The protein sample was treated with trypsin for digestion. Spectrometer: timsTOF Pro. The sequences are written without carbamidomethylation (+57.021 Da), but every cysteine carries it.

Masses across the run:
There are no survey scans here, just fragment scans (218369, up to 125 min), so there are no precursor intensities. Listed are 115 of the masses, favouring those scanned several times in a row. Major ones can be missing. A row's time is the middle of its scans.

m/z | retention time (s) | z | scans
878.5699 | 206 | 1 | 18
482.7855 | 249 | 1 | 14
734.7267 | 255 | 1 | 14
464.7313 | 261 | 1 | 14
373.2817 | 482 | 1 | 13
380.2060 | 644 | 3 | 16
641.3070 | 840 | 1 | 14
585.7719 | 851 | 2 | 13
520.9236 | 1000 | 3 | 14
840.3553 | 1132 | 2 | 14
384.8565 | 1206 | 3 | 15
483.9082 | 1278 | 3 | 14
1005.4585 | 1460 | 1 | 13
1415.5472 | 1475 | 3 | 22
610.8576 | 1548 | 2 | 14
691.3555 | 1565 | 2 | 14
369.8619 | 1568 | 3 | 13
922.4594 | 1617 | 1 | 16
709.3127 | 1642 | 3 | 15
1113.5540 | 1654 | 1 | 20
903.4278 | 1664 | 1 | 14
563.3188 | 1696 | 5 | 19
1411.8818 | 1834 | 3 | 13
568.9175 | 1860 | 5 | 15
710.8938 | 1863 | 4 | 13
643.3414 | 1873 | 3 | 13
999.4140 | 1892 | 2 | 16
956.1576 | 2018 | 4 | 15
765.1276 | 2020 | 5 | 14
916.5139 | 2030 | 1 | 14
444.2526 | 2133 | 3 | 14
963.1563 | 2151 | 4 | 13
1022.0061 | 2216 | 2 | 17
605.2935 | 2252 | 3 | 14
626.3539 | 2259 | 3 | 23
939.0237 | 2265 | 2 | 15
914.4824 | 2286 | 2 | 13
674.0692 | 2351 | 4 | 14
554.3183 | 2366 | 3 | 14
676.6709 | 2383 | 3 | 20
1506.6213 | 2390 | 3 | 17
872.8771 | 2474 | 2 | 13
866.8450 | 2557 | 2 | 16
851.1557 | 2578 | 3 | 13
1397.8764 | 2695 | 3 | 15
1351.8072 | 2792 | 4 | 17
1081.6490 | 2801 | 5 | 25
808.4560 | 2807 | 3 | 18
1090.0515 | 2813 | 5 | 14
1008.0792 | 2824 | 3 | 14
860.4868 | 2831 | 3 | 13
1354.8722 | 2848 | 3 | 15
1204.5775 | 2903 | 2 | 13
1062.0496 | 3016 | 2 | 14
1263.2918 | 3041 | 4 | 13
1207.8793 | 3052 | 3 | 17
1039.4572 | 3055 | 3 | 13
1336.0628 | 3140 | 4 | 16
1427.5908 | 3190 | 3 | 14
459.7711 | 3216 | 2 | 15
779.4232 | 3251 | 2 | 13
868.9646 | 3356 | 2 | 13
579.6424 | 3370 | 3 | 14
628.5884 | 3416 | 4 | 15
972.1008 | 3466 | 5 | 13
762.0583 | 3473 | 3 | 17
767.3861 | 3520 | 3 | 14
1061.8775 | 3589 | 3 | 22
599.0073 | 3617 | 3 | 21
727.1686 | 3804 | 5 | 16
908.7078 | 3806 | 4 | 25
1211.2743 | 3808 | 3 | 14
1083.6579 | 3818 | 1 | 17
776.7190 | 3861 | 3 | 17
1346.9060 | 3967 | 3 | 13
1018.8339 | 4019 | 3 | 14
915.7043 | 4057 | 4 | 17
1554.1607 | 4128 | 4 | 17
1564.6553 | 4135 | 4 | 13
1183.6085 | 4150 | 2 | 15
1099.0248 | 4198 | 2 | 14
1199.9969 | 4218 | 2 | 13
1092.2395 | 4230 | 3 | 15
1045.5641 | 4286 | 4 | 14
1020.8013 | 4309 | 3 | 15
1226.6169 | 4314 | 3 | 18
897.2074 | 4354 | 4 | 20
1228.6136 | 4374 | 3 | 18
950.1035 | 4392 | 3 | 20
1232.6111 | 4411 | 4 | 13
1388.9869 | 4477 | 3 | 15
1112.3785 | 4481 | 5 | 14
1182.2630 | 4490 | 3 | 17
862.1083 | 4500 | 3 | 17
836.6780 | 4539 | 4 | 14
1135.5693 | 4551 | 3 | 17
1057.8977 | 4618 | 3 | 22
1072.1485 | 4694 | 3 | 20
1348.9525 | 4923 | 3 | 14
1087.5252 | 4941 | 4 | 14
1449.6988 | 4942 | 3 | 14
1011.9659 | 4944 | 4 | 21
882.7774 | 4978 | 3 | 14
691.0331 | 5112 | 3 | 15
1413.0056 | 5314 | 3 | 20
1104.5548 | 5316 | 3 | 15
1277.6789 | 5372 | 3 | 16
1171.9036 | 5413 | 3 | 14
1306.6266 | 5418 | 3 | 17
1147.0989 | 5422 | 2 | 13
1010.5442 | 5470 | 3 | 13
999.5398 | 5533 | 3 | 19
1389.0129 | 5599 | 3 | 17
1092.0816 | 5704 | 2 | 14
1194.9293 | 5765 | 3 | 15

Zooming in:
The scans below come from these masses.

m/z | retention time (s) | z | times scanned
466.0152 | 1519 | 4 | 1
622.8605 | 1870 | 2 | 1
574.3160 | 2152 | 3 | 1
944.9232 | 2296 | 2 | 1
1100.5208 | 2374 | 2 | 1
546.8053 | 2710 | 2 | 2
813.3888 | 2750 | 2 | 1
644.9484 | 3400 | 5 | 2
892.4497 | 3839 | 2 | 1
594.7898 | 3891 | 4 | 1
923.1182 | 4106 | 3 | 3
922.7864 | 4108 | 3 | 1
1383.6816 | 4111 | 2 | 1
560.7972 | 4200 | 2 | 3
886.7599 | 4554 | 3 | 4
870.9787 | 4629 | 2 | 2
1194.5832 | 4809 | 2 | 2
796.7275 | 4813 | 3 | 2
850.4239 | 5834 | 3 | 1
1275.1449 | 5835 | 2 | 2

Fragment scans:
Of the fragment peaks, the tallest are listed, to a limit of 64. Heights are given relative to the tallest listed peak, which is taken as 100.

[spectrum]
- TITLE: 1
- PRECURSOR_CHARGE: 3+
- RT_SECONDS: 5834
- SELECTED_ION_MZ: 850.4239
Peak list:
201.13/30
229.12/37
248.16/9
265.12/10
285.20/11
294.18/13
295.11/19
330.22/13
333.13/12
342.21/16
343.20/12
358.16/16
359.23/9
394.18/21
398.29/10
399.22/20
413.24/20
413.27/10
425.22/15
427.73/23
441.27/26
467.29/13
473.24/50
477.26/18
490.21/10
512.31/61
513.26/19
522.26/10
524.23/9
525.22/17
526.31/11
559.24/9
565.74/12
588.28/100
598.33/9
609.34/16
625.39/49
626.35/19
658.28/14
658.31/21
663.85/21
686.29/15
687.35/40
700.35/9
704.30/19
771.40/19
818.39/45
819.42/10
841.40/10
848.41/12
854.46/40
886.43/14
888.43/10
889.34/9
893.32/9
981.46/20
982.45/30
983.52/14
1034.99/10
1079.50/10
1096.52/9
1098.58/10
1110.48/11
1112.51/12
Call: no reliable match

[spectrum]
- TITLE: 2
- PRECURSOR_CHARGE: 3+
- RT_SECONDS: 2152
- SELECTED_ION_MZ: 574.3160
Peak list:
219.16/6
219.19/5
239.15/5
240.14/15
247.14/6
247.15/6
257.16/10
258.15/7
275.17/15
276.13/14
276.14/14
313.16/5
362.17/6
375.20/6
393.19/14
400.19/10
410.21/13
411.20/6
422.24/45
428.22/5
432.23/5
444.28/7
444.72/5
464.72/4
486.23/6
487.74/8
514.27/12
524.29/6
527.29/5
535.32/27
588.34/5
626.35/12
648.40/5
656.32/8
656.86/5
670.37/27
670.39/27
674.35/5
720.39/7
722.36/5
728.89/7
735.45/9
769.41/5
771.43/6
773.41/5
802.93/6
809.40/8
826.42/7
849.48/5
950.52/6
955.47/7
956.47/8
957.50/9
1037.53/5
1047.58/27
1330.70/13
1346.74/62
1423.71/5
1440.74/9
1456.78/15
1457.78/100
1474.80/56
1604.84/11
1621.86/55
Call: VFQGNKPSNS[+27.9949]IVFKK 45%; or VFQGNKPS[+27.9949]NSIVFKK 35%
The fragments leave the site open.
Fragment matches, assuming the first:
- 247.14: b2
- 276.13: int. FQ
- 375.20: b3
- 432.23: b4
- 524.29: y9^2+
- 588.34: y10^2+
- 728.89: y13-H2O^2+
- 802.93: y14-NH3^2+
- 950.52: y8
- 955.47: b9-NH3
- 956.47: b9-NH3 iso1
- 1047.58: y9
- 1346.74: y12
- 1456.78: y13-H2O
- 1457.78: y13-NH3
- 1474.80: y13
- 1604.84: y14-NH3
- 1621.86: y14

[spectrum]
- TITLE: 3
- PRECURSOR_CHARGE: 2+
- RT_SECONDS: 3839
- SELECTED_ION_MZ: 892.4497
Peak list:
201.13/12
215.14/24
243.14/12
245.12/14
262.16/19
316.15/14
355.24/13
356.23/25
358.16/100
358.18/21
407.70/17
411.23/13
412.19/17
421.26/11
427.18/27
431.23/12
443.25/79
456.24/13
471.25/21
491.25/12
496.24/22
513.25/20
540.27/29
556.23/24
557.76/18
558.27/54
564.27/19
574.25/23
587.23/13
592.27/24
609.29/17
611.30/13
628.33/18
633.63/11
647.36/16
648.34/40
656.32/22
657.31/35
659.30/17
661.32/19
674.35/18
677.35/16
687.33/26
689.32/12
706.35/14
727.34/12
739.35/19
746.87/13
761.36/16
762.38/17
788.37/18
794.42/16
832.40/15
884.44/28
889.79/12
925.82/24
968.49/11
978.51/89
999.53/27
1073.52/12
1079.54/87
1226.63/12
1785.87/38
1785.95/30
Call: no reliable match

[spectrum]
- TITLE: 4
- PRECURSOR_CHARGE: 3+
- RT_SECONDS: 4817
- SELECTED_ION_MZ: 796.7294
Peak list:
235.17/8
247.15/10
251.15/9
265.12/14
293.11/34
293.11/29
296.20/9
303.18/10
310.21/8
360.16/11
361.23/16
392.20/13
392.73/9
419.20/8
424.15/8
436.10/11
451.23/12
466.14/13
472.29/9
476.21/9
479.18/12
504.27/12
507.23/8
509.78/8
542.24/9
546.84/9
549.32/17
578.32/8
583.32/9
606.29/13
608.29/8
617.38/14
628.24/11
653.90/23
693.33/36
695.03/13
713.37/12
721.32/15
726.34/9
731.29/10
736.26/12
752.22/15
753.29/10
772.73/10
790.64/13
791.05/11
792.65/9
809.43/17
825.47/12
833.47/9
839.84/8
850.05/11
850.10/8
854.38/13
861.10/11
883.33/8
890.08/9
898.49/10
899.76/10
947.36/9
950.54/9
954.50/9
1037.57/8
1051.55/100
Call: VFIMDSCEELIPEYLNFVR[+14.0157] 35%
Fragment matches:
- 247.15: b2
- 360.16: int. IMD
- 392.20: int. FIM
- 507.23: int. FIMD
- 549.32: y4
- 606.29: b5
- 693.33: b6
- 791.05: precursor-NH3^3+
- 825.47: y6
- 954.50: y7
- 1051.55: y8

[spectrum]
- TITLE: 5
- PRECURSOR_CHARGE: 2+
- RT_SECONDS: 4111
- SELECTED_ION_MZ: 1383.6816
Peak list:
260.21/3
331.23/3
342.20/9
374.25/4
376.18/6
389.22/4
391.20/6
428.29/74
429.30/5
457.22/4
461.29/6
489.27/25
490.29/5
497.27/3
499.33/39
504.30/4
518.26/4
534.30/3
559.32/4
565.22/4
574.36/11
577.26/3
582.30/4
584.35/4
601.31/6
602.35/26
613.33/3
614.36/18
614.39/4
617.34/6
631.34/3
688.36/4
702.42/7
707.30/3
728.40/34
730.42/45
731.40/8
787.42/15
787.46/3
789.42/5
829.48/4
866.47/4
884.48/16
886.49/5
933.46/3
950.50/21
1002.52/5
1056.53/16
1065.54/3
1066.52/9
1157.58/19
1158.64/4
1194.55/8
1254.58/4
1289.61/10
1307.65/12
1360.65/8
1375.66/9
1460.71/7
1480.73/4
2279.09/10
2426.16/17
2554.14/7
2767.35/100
Call: IVEFLQSMDEITAMTGDGVNDAPALK picked at isotope +1 35%; or IVEFLQAM[+15.9949]DEITAMTGDGVNDAPALK picked at isotope +1 35%; or IVEFLQ[+0.9840]SMDEITAMTGDGVNDAPALK 25%
Fragment matches, assuming the first:
- 331.23: y3
- 342.20: b3
- 389.22: int. FLQ
- 428.29: y4
- 489.27: b4
- 499.33: y5
- 518.26: int. EFLQ
- 574.36: a5
- 584.35: b5-H2O
- 602.35: b5
- 614.36: y6
- 702.42: a6
- 728.40: y7
- 730.42: b6
- 866.47: y9-H2O
- 884.48: y9
- 1056.53: y11
- 1157.58: y12
- 1460.71: y15

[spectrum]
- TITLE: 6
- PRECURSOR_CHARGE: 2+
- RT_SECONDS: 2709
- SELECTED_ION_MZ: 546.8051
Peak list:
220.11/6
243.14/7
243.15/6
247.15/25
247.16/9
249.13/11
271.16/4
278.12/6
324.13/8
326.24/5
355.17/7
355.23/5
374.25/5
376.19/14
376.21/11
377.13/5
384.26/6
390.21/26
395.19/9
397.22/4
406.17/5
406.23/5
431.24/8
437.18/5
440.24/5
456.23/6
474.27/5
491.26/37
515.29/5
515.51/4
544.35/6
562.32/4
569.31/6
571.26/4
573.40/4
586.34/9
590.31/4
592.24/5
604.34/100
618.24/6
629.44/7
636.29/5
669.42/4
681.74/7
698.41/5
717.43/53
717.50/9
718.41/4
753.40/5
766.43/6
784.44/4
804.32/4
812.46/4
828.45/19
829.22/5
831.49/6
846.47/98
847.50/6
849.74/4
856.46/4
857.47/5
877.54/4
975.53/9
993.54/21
Call: VFELLTNTR 99%
Fragment matches:
- 243.14: int. EL
- 247.15: b2
- 376.19: b3
- 390.21: y3
- 491.26: y4
- 586.34: y5-H2O
- 604.34: y5
- 717.43: y6
- 828.45: y7-H2O
- 846.47: y7
- 975.53: y8-H2O
- 993.54: y8

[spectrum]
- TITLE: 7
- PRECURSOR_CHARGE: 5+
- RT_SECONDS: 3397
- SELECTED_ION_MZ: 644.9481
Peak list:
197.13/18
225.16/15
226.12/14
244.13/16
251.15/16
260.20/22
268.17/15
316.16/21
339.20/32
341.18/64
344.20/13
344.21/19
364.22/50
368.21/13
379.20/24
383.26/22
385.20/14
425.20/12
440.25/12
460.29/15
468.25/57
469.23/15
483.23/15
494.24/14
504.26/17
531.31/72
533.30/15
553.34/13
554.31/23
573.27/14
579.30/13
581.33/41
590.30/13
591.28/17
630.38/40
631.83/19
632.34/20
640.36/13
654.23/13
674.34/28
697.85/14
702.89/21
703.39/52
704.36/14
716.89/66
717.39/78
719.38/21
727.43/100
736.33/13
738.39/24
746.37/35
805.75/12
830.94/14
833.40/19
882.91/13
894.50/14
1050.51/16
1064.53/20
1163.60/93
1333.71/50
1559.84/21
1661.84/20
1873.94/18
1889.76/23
Call: AVVLMSHLGRPDGNPMPDKFSLKPVAAELK picked at isotope +3 50%; or AVVLMSHLGRPDGN[+0.9840]PMPDKFSLKPVAAELK picked at isotope +2 40%
Either deamidation, or the instrument picked a heavier isotope.
Fragment matches, assuming the first:
- 260.20: y2
- 339.20: int. PVAA
- 341.18: int. PDK
- 344.20: int. VLM
- 364.22: y7^2+
- 383.26: b4
- 468.25: int. PVAAE
- 531.31: y5
- 581.33: b11^2+
- 630.38: y6
- 727.43: y7
- 738.39: b7
- 1333.71: b13

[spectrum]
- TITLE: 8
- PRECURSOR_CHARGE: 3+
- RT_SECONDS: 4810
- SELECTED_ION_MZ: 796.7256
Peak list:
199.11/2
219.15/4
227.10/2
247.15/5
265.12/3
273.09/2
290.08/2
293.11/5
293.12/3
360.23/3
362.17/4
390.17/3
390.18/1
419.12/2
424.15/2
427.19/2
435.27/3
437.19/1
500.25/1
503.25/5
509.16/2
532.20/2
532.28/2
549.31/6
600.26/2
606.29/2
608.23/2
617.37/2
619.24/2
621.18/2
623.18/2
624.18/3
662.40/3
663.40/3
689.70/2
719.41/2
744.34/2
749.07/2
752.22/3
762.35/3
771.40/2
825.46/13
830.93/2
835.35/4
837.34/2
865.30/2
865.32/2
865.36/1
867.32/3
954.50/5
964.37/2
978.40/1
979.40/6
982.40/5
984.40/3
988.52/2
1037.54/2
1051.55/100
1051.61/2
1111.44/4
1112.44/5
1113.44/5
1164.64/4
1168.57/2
Call: VFIMDSCEELIPEYLNFVR[+14.0157] 85%
Fragment matches:
- 219.15: a2
- 227.10: int. PE
- 247.15: b2
- 265.12: int. EY-CO
- 290.08: int. CE
- 293.11: int. EY
- 360.23: b3
- 390.17: int. PEY
- 419.12: int. CEE
- 435.27: y3
- 532.28: y4-NH3
- 549.31: y4
- 606.29: b5
- 662.40: y5
- 825.46: y6
- 835.35: b7-H2O
- 954.50: y7
- 982.40: b8
- 1051.55: y8
- 1111.44: b9
- 1112.44: b9 iso1
- 1113.44: b9 iso2
- 1164.64: y9

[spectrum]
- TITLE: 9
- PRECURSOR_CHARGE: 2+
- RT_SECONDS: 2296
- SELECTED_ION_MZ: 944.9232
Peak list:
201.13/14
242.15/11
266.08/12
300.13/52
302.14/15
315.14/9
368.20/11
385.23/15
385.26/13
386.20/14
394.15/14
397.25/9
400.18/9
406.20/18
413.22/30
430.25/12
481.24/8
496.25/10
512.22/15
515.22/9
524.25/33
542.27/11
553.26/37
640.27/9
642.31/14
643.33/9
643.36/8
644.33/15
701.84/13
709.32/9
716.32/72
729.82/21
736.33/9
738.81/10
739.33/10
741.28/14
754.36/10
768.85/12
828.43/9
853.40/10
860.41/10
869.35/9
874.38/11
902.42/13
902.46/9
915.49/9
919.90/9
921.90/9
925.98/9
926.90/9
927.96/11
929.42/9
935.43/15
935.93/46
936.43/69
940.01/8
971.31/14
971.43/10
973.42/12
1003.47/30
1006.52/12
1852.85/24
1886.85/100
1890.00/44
Call: GQNLQTEDTAVYYCAR 90%
Fragment matches:
- 300.13: b3
- 413.22: b4
- 524.25: b5-NH3
- 642.31: b6
- 729.82: y12-H2O^2+
- 738.81: y12^2+
- 869.35: b8-NH3
- 902.42: y7
- 935.93: precursor-H2O^2+
- 936.43: precursor-NH3^2+
- 1003.47: y8

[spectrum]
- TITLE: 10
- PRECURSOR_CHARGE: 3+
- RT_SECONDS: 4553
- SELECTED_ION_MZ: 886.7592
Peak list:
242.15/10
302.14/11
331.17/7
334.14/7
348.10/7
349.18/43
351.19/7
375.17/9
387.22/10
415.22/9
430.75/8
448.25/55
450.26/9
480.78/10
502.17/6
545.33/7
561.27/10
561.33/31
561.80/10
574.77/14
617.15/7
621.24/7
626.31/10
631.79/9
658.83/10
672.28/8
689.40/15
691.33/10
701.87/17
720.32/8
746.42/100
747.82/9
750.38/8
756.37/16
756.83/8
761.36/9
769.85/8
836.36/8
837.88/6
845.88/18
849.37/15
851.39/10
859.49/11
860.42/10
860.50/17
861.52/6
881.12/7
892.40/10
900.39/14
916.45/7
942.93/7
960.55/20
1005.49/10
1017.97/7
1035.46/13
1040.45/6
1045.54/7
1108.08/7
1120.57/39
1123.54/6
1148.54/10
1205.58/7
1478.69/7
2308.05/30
Call: SVDLKDDDFLGGFECTLGQIVS[+27.9949]SK 20%; or SVDLKDDDFLGGFECTLGQIVSS[+27.9949]K 20%
The fragments leave the site open.
Fragment matches, assuming the first:
- 302.14: b3
- 334.14: int. GFE
- 375.17: int. CTL
- 387.22: a4
- 415.22: b4
- 561.33: y5
- 574.77: b10^2+
- 631.79: b12^2+
- 746.42: y7
- 761.36: b14-NH3^2+
- 769.85: b14^2+
- 859.49: y8
- 900.39: b16^2+
- 960.55: y9
- 1035.46: b9
- 1120.57: y10
- 1148.54: b10
- 1205.58: b11

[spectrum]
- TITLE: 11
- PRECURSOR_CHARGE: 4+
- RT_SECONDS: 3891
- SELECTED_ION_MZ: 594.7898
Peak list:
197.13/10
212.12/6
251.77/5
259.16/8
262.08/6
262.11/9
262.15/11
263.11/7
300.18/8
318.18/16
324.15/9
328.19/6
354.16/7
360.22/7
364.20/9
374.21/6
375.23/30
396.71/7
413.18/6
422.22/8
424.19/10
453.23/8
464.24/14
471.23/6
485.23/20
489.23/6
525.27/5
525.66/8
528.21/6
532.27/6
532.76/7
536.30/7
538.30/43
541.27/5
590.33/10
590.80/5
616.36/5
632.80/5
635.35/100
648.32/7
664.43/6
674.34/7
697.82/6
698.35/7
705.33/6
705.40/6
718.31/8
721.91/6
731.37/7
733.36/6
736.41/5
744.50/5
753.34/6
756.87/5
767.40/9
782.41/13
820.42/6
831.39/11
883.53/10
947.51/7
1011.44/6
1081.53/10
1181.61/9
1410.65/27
Call: FNVFHWHIVDDPSFPYLSR 99%
Fragment matches:
- 262.11: b2
- 262.15: y2
- 318.18: y5^2+
- 374.21: int. PYL
- 375.23: y3
- 532.27: b8-H2O^2+
- 532.76: b8-NH3^2+
- 536.30: int. WHIV
- 538.30: y4
- 541.27: b8^2+
- 590.80: b9^2+
- 635.35: y5
- 648.32: b10^2+
- 782.41: y6
- 831.39: b6
- 1081.53: b8
- 1410.65: b11

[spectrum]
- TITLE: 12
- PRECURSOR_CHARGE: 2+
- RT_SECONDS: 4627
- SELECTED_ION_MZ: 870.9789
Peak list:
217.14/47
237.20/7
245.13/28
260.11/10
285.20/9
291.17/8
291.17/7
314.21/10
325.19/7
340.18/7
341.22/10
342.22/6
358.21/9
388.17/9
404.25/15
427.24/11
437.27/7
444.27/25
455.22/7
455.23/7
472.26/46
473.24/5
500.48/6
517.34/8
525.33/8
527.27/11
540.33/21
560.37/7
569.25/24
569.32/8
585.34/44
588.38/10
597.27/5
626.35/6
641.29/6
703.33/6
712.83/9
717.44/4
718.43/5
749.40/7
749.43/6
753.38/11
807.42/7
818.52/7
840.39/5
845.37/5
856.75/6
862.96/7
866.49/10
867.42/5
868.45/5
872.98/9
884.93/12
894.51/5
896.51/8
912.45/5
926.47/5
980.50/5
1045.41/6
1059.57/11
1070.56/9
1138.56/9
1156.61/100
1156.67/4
Call: no reliable match

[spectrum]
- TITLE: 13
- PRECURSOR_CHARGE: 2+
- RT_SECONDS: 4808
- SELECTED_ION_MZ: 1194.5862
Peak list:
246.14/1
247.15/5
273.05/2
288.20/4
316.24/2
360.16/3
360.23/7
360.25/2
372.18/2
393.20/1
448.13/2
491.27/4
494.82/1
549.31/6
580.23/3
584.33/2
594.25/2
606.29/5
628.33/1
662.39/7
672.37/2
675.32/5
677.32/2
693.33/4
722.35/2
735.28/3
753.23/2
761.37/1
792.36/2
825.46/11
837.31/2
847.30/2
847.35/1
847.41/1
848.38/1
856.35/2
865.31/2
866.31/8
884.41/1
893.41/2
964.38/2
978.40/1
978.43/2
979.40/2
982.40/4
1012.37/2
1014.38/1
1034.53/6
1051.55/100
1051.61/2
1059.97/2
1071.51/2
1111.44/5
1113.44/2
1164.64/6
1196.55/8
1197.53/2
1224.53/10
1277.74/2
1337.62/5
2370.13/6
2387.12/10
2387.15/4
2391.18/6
The same neutral mass as scan 8, at another charge and at about the same time. Recurring here: scan 8's b5, b8, b9, y4, y5, y6, y8 and y9.
Call: VFIMDSCEELIPEYLNFVR[+14.0157] 85%
Fragment matches:
- 247.15: b2
- 288.20: y2
- 360.16: int. IMD
- 360.23: b3
- 372.18: int. EEL
- 491.27: b4
- 549.31: y4
- 606.29: b5
- 662.39: y5
- 675.32: b6-H2O
- 693.33: b6
- 825.46: y6
- 964.38: b8-H2O
- 982.40: b8
- 1034.53: y8-NH3
- 1051.55: y8
- 1071.51: y17^2+
- 1111.44: b9
- 1164.64: y9
- 1224.53: b10
- 1277.74: y10
- 1337.62: b11

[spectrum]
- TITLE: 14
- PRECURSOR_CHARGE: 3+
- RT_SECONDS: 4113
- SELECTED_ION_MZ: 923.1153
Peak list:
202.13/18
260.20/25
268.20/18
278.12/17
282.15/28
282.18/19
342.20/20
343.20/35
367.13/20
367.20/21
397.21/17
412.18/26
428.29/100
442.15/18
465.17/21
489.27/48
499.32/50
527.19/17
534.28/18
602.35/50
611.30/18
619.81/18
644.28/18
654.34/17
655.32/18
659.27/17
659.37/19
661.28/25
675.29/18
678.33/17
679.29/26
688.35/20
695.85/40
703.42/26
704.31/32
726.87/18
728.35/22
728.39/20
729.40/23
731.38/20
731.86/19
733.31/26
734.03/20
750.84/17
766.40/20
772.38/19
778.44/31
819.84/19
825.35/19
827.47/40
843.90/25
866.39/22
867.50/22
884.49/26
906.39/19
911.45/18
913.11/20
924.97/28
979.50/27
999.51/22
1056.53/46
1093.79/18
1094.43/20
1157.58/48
Call: IVEFLQGYDEITAMTGDGVNDAPALK 55%; or IVEFLQGFDEITAM[+15.9949]TGDGVNDAPALK 35%
More than one peptide fits the precursor and some of the fragments.
Fragment matches, assuming the first:
- 260.20: y2
- 282.18: int. PAL
- 342.20: b3
- 428.29: y4
- 489.27: b4
- 499.32: y5
- 602.35: b5
- 728.39: y7
- 827.47: y8
- 884.49: y9
- 999.51: y10
- 1056.53: y11
- 1157.58: y12

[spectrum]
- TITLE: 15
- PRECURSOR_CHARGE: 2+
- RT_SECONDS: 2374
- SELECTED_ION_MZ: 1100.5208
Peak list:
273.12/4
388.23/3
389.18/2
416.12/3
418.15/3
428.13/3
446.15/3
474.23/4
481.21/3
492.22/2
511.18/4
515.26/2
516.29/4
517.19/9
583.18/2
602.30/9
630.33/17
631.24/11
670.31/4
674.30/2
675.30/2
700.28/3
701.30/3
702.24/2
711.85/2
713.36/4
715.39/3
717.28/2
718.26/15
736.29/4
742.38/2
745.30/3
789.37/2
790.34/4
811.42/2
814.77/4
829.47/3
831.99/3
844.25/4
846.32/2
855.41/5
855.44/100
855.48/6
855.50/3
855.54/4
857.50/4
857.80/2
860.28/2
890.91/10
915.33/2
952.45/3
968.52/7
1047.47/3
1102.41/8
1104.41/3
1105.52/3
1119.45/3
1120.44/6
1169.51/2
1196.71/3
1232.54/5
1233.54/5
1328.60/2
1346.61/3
Call: DTNDANSCQIIIPQNQVNR 99%
Fragment matches:
- 388.23: y3
- 446.15: b4
- 516.29: y4
- 517.19: b5
- 630.33: y5
- 631.24: b6
- 718.26: b7
- 855.44: y7
- 860.28: b8-H2O
- 968.52: y8
- 1102.41: b10-NH3
- 1119.45: b10
- 1232.54: b11
- 1233.54: b11 iso1
- 1328.60: b12-NH3

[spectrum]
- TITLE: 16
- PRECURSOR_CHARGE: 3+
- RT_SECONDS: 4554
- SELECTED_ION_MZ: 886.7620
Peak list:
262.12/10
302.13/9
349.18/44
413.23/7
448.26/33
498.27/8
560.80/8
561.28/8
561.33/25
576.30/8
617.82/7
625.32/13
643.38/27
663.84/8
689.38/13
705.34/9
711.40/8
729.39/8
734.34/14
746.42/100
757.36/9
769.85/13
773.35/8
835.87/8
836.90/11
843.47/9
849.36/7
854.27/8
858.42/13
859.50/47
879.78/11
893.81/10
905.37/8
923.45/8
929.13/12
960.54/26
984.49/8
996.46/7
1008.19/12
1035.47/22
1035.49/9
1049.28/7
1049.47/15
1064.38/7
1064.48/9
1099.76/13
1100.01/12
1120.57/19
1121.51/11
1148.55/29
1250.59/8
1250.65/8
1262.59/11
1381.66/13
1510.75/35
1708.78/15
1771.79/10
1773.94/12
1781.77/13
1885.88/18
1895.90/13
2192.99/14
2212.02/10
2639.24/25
Call: SVDLKDDDFLGGFECTLGQIVS[+27.9949]SK 45%; or SVDLKDDDFLGGFECTLGQIVSS[+27.9949]K 45%
The fragments leave the site open.
Fragment matches, assuming the first:
- 262.12: int. GGF
- 302.13: b3
- 560.80: y10^2+
- 561.33: y5
- 625.32: y11^2+
- 689.38: y6
- 705.34: b13^2+
- 729.39: y7-NH3
- 746.42: y7
- 769.85: b14^2+
- 859.50: y8
- 960.54: y9
- 1035.47: b9
- 1049.47: b19^2+
- 1120.57: y10
- 1148.55: b10
- 1262.59: b12
- 1510.75: y14
- 1781.77: b16-H2O
- 1885.88: y17
- 2192.99: b20-H2O

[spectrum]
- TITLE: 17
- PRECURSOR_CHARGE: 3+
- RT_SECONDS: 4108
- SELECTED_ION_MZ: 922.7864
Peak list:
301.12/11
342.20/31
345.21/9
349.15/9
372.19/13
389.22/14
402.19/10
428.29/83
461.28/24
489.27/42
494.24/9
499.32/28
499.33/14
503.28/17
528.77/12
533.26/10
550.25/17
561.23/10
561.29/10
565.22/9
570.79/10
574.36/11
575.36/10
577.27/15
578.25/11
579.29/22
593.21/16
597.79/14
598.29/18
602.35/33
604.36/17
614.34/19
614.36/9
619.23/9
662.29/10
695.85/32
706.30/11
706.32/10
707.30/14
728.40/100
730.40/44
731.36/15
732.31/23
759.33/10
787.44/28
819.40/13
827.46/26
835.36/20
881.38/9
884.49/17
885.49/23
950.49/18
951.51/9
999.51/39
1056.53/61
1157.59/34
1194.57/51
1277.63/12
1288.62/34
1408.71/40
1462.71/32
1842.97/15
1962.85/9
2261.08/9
Call: IVEFLQSMDEITAMTGDGVNDAPALK picked at isotope +1 65%; or IVEFLQAMDEITAM[+15.9949]TGDGVNDAPALK picked at isotope +1 35%
More than one peptide fits the precursor and some of the fragments.
Fragment matches, assuming the first:
- 301.12: int. NDA
- 342.20: b3
- 389.22: int. FLQ
- 428.29: y4
- 489.27: b4
- 499.32: y5
- 528.77: y11^2+
- 570.79: y12-NH3^2+
- 574.36: a5
- 579.29: y12^2+
- 602.35: b5
- 614.34: y6
- 728.40: y7
- 730.40: b6
- 827.46: y8
- 884.49: y9
- 885.49: y9 iso1
- 999.51: y10
- 1056.53: y11
- 1157.59: y12
- 1288.62: y13

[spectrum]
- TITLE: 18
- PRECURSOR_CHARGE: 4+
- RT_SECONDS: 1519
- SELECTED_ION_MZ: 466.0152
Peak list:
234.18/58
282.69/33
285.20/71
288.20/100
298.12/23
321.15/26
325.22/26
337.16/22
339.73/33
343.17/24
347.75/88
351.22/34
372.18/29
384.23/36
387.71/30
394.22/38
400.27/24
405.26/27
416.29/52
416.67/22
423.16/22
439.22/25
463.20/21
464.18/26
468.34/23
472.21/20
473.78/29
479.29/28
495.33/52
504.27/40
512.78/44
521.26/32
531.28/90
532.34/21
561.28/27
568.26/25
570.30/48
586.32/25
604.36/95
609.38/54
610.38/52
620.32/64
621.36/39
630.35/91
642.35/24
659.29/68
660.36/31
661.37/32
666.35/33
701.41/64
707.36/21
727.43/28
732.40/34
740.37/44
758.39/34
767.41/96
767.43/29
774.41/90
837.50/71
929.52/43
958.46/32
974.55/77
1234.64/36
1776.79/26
Call: RKPLNIDHLNEDK[+27.9949]LK 85%
Fragment matches:
- 285.20: b2
- 416.29: y3
- 472.21: int. LNED
- 495.33: b4
- 504.27: y8-NH3^2+
- 512.78: y8^2+
- 561.28: y9-H2O^2+
- 570.30: y9^2+
- 609.38: b5
- 642.35: y5-H2O
- 660.36: y5
- 774.41: y6
- 837.50: b7
- 974.55: b8
- 1234.64: y10-H2O

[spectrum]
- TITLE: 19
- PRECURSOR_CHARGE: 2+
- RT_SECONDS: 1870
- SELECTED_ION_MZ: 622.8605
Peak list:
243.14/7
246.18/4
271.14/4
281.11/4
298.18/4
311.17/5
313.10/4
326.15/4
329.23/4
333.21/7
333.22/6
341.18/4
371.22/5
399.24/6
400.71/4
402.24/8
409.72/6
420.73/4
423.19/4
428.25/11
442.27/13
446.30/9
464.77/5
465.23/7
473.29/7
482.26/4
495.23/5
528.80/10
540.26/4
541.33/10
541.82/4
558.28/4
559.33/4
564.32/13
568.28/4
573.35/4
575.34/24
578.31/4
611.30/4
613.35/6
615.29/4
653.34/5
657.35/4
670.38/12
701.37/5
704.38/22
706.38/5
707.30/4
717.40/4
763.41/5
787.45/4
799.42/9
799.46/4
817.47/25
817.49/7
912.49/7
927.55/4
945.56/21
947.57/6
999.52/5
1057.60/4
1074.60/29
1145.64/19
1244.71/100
Call: VAEKLEELSVK 99%
Fragment matches:
- 243.14: int. LE
- 246.18: y2
- 333.22: y3
- 428.25: b4
- 442.27: int. AEKL
- 446.30: y4
- 464.77: y8-NH3^2+
- 473.29: y8^2+
- 528.80: y9-H2O^2+
- 541.33: b5
- 564.32: y10-H2O^2+
- 575.34: y5
- 653.34: b6-NH3
- 670.38: b6
- 704.38: y6
- 799.42: b7
- 799.46: y7-H2O
- 817.47: y7
- 912.49: b8
- 927.55: y8-H2O
- 945.56: y8
- 999.52: b9
- 1074.60: y9
- 1145.64: y10
- 1244.71: precursor

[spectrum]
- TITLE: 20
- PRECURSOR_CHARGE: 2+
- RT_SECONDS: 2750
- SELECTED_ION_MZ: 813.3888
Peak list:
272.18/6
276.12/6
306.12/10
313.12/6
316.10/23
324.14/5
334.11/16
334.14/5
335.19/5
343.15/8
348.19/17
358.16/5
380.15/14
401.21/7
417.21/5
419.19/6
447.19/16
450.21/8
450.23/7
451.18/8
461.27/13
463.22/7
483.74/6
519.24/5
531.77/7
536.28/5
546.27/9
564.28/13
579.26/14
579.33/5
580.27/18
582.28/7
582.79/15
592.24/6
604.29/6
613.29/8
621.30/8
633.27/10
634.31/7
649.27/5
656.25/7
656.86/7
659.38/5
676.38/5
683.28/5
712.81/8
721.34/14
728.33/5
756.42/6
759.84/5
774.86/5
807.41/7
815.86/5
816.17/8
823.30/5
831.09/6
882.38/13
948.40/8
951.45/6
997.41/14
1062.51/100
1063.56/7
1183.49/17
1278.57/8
Call: AIYDTPCILEDSTK 99%
Fragment matches:
- 335.19: y3
- 348.19: b3
- 450.21: y4
- 463.22: b4
- 564.28: b5
- 579.26: y5
- 582.28: y10^2+
- 712.81: y12-NH3^2+
- 721.34: y12^2+
- 728.33: int. PCILED
- 1062.51: y9
- 1278.57: y11

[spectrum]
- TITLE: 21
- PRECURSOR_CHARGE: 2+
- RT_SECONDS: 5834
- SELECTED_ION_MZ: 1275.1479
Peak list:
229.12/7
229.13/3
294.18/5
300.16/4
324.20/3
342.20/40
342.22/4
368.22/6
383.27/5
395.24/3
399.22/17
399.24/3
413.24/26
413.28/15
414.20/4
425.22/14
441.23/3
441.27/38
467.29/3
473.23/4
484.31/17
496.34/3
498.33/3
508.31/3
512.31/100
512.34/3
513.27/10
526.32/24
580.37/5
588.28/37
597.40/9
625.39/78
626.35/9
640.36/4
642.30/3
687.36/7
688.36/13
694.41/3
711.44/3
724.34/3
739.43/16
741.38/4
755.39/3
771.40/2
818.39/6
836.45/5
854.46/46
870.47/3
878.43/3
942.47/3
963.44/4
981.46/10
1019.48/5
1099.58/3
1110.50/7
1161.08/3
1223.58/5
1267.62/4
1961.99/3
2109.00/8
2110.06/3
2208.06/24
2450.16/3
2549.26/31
Call: no reliable match

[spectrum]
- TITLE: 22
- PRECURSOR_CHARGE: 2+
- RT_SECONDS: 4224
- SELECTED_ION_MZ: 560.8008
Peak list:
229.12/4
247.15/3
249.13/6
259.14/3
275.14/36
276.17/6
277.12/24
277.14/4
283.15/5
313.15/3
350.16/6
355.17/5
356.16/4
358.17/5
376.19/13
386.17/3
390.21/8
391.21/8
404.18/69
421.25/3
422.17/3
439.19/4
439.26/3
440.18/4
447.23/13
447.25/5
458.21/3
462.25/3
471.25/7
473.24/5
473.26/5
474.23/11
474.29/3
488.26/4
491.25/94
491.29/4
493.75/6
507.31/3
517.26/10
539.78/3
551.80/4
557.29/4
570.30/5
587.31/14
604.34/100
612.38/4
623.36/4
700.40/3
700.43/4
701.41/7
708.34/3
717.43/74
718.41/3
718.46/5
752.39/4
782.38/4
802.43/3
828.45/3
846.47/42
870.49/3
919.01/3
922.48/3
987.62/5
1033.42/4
Against scan 6, this peptide measures about 27.99 Da heavier. The peaks in common include that scan's y3, y4, y5, y6 and y7. Moved by the same mass: that scan's b2 to 275.14, b3 to 404.18.
Call: [+27.9949]-VFELLTNTR 85%
Fragment matches:
- 249.13: int. FE-CO
- 259.14: y2-NH3
- 275.14: b2
- 276.17: y2
- 277.12: int. FE
- 376.19: a3
- 386.17: b3-H2O
- 390.21: y3
- 404.18: b3
- 473.24: y4-H2O
- 474.23: y4-NH3
- 488.26: y8-H2O^2+
- 491.25: y4
- 517.26: b4
- 551.80: precursor-H2O^2+
- 587.31: y5-NH3
- 604.34: y5
- 700.40: y6-NH3
- 717.43: y6
- 828.45: y7-H2O
- 846.47: y7

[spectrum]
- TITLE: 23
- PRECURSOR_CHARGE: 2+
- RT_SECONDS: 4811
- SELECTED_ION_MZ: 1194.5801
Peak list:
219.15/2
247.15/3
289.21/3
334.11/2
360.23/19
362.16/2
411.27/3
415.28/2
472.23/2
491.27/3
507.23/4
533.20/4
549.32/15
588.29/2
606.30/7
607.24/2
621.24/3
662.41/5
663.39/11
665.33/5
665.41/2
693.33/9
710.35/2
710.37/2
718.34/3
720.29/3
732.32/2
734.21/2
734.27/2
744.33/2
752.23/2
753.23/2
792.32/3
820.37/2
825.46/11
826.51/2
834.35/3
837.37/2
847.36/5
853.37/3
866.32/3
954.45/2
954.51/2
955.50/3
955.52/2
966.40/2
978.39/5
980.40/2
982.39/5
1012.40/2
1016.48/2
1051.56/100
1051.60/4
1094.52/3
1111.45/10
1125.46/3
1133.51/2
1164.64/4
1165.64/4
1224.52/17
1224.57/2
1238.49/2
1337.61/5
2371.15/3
Same neutral mass as scan 8, at another charge and at about the same time. The peaks in common include that scan's b8, b9, y4, y5, y6, y7, y8 and y9.
Call: VFIMDSCEELIPEYLNFVR[+14.0157] 85%
Fragment matches:
- 219.15: a2
- 247.15: b2
- 334.11: int. MDS
- 360.23: b3
- 491.27: b4
- 549.32: y4
- 588.29: b5-H2O
- 606.30: b5
- 662.41: y5
- 693.33: b6
- 825.46: y6
- 853.37: b7
- 954.51: y7
- 982.39: b8
- 1051.56: y8
- 1111.45: b9
- 1164.64: y9
- 1165.64: y9 iso1
- 1224.52: b10
- 1337.61: b11

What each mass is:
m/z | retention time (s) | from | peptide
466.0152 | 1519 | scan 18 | RKPLNIDHLNEDK[+27.9949]LK
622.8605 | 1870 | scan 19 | VAEKLEELSVK
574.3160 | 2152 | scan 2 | VFQGNKPSNS[+27.9949]IVFKK (site uncertain)
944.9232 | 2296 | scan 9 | GQNLQTEDTAVYYCAR
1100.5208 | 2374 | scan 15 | DTNDANSCQIIIPQNQVNR
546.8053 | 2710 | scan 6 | VFELLTNTR
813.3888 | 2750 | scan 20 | AIYDTPCILEDSTK
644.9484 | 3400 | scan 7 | AVVLMSHLGRPDGNPMPDKFSLKPVAAELK picked at isotope +3 (uncertain)
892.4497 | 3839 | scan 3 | unknown
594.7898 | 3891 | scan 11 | FNVFHWHIVDDPSFPYLSR
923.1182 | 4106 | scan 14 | IVEFLQGYDEITAMTGDGVNDAPALK (uncertain)
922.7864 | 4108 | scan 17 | IVEFLQSMDEITAMTGDGVNDAPALK picked at isotope +1 (uncertain)
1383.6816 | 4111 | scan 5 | IVEFLQSMDEITAMTGDGVNDAPALK picked at isotope +1 (only a guess)
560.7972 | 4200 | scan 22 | [+27.9949]-VFELLTNTR
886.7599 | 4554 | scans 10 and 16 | SVDLKDDDFLGGFECTLGQIVS[+27.9949]SK (site uncertain)
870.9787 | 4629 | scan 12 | unknown
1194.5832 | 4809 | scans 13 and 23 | VFIMDSCEELIPEYLNFVR[+14.0157]
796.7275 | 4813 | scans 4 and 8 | VFIMDSCEELIPEYLNFVR[+14.0157]
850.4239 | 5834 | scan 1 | unknown
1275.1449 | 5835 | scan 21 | unknown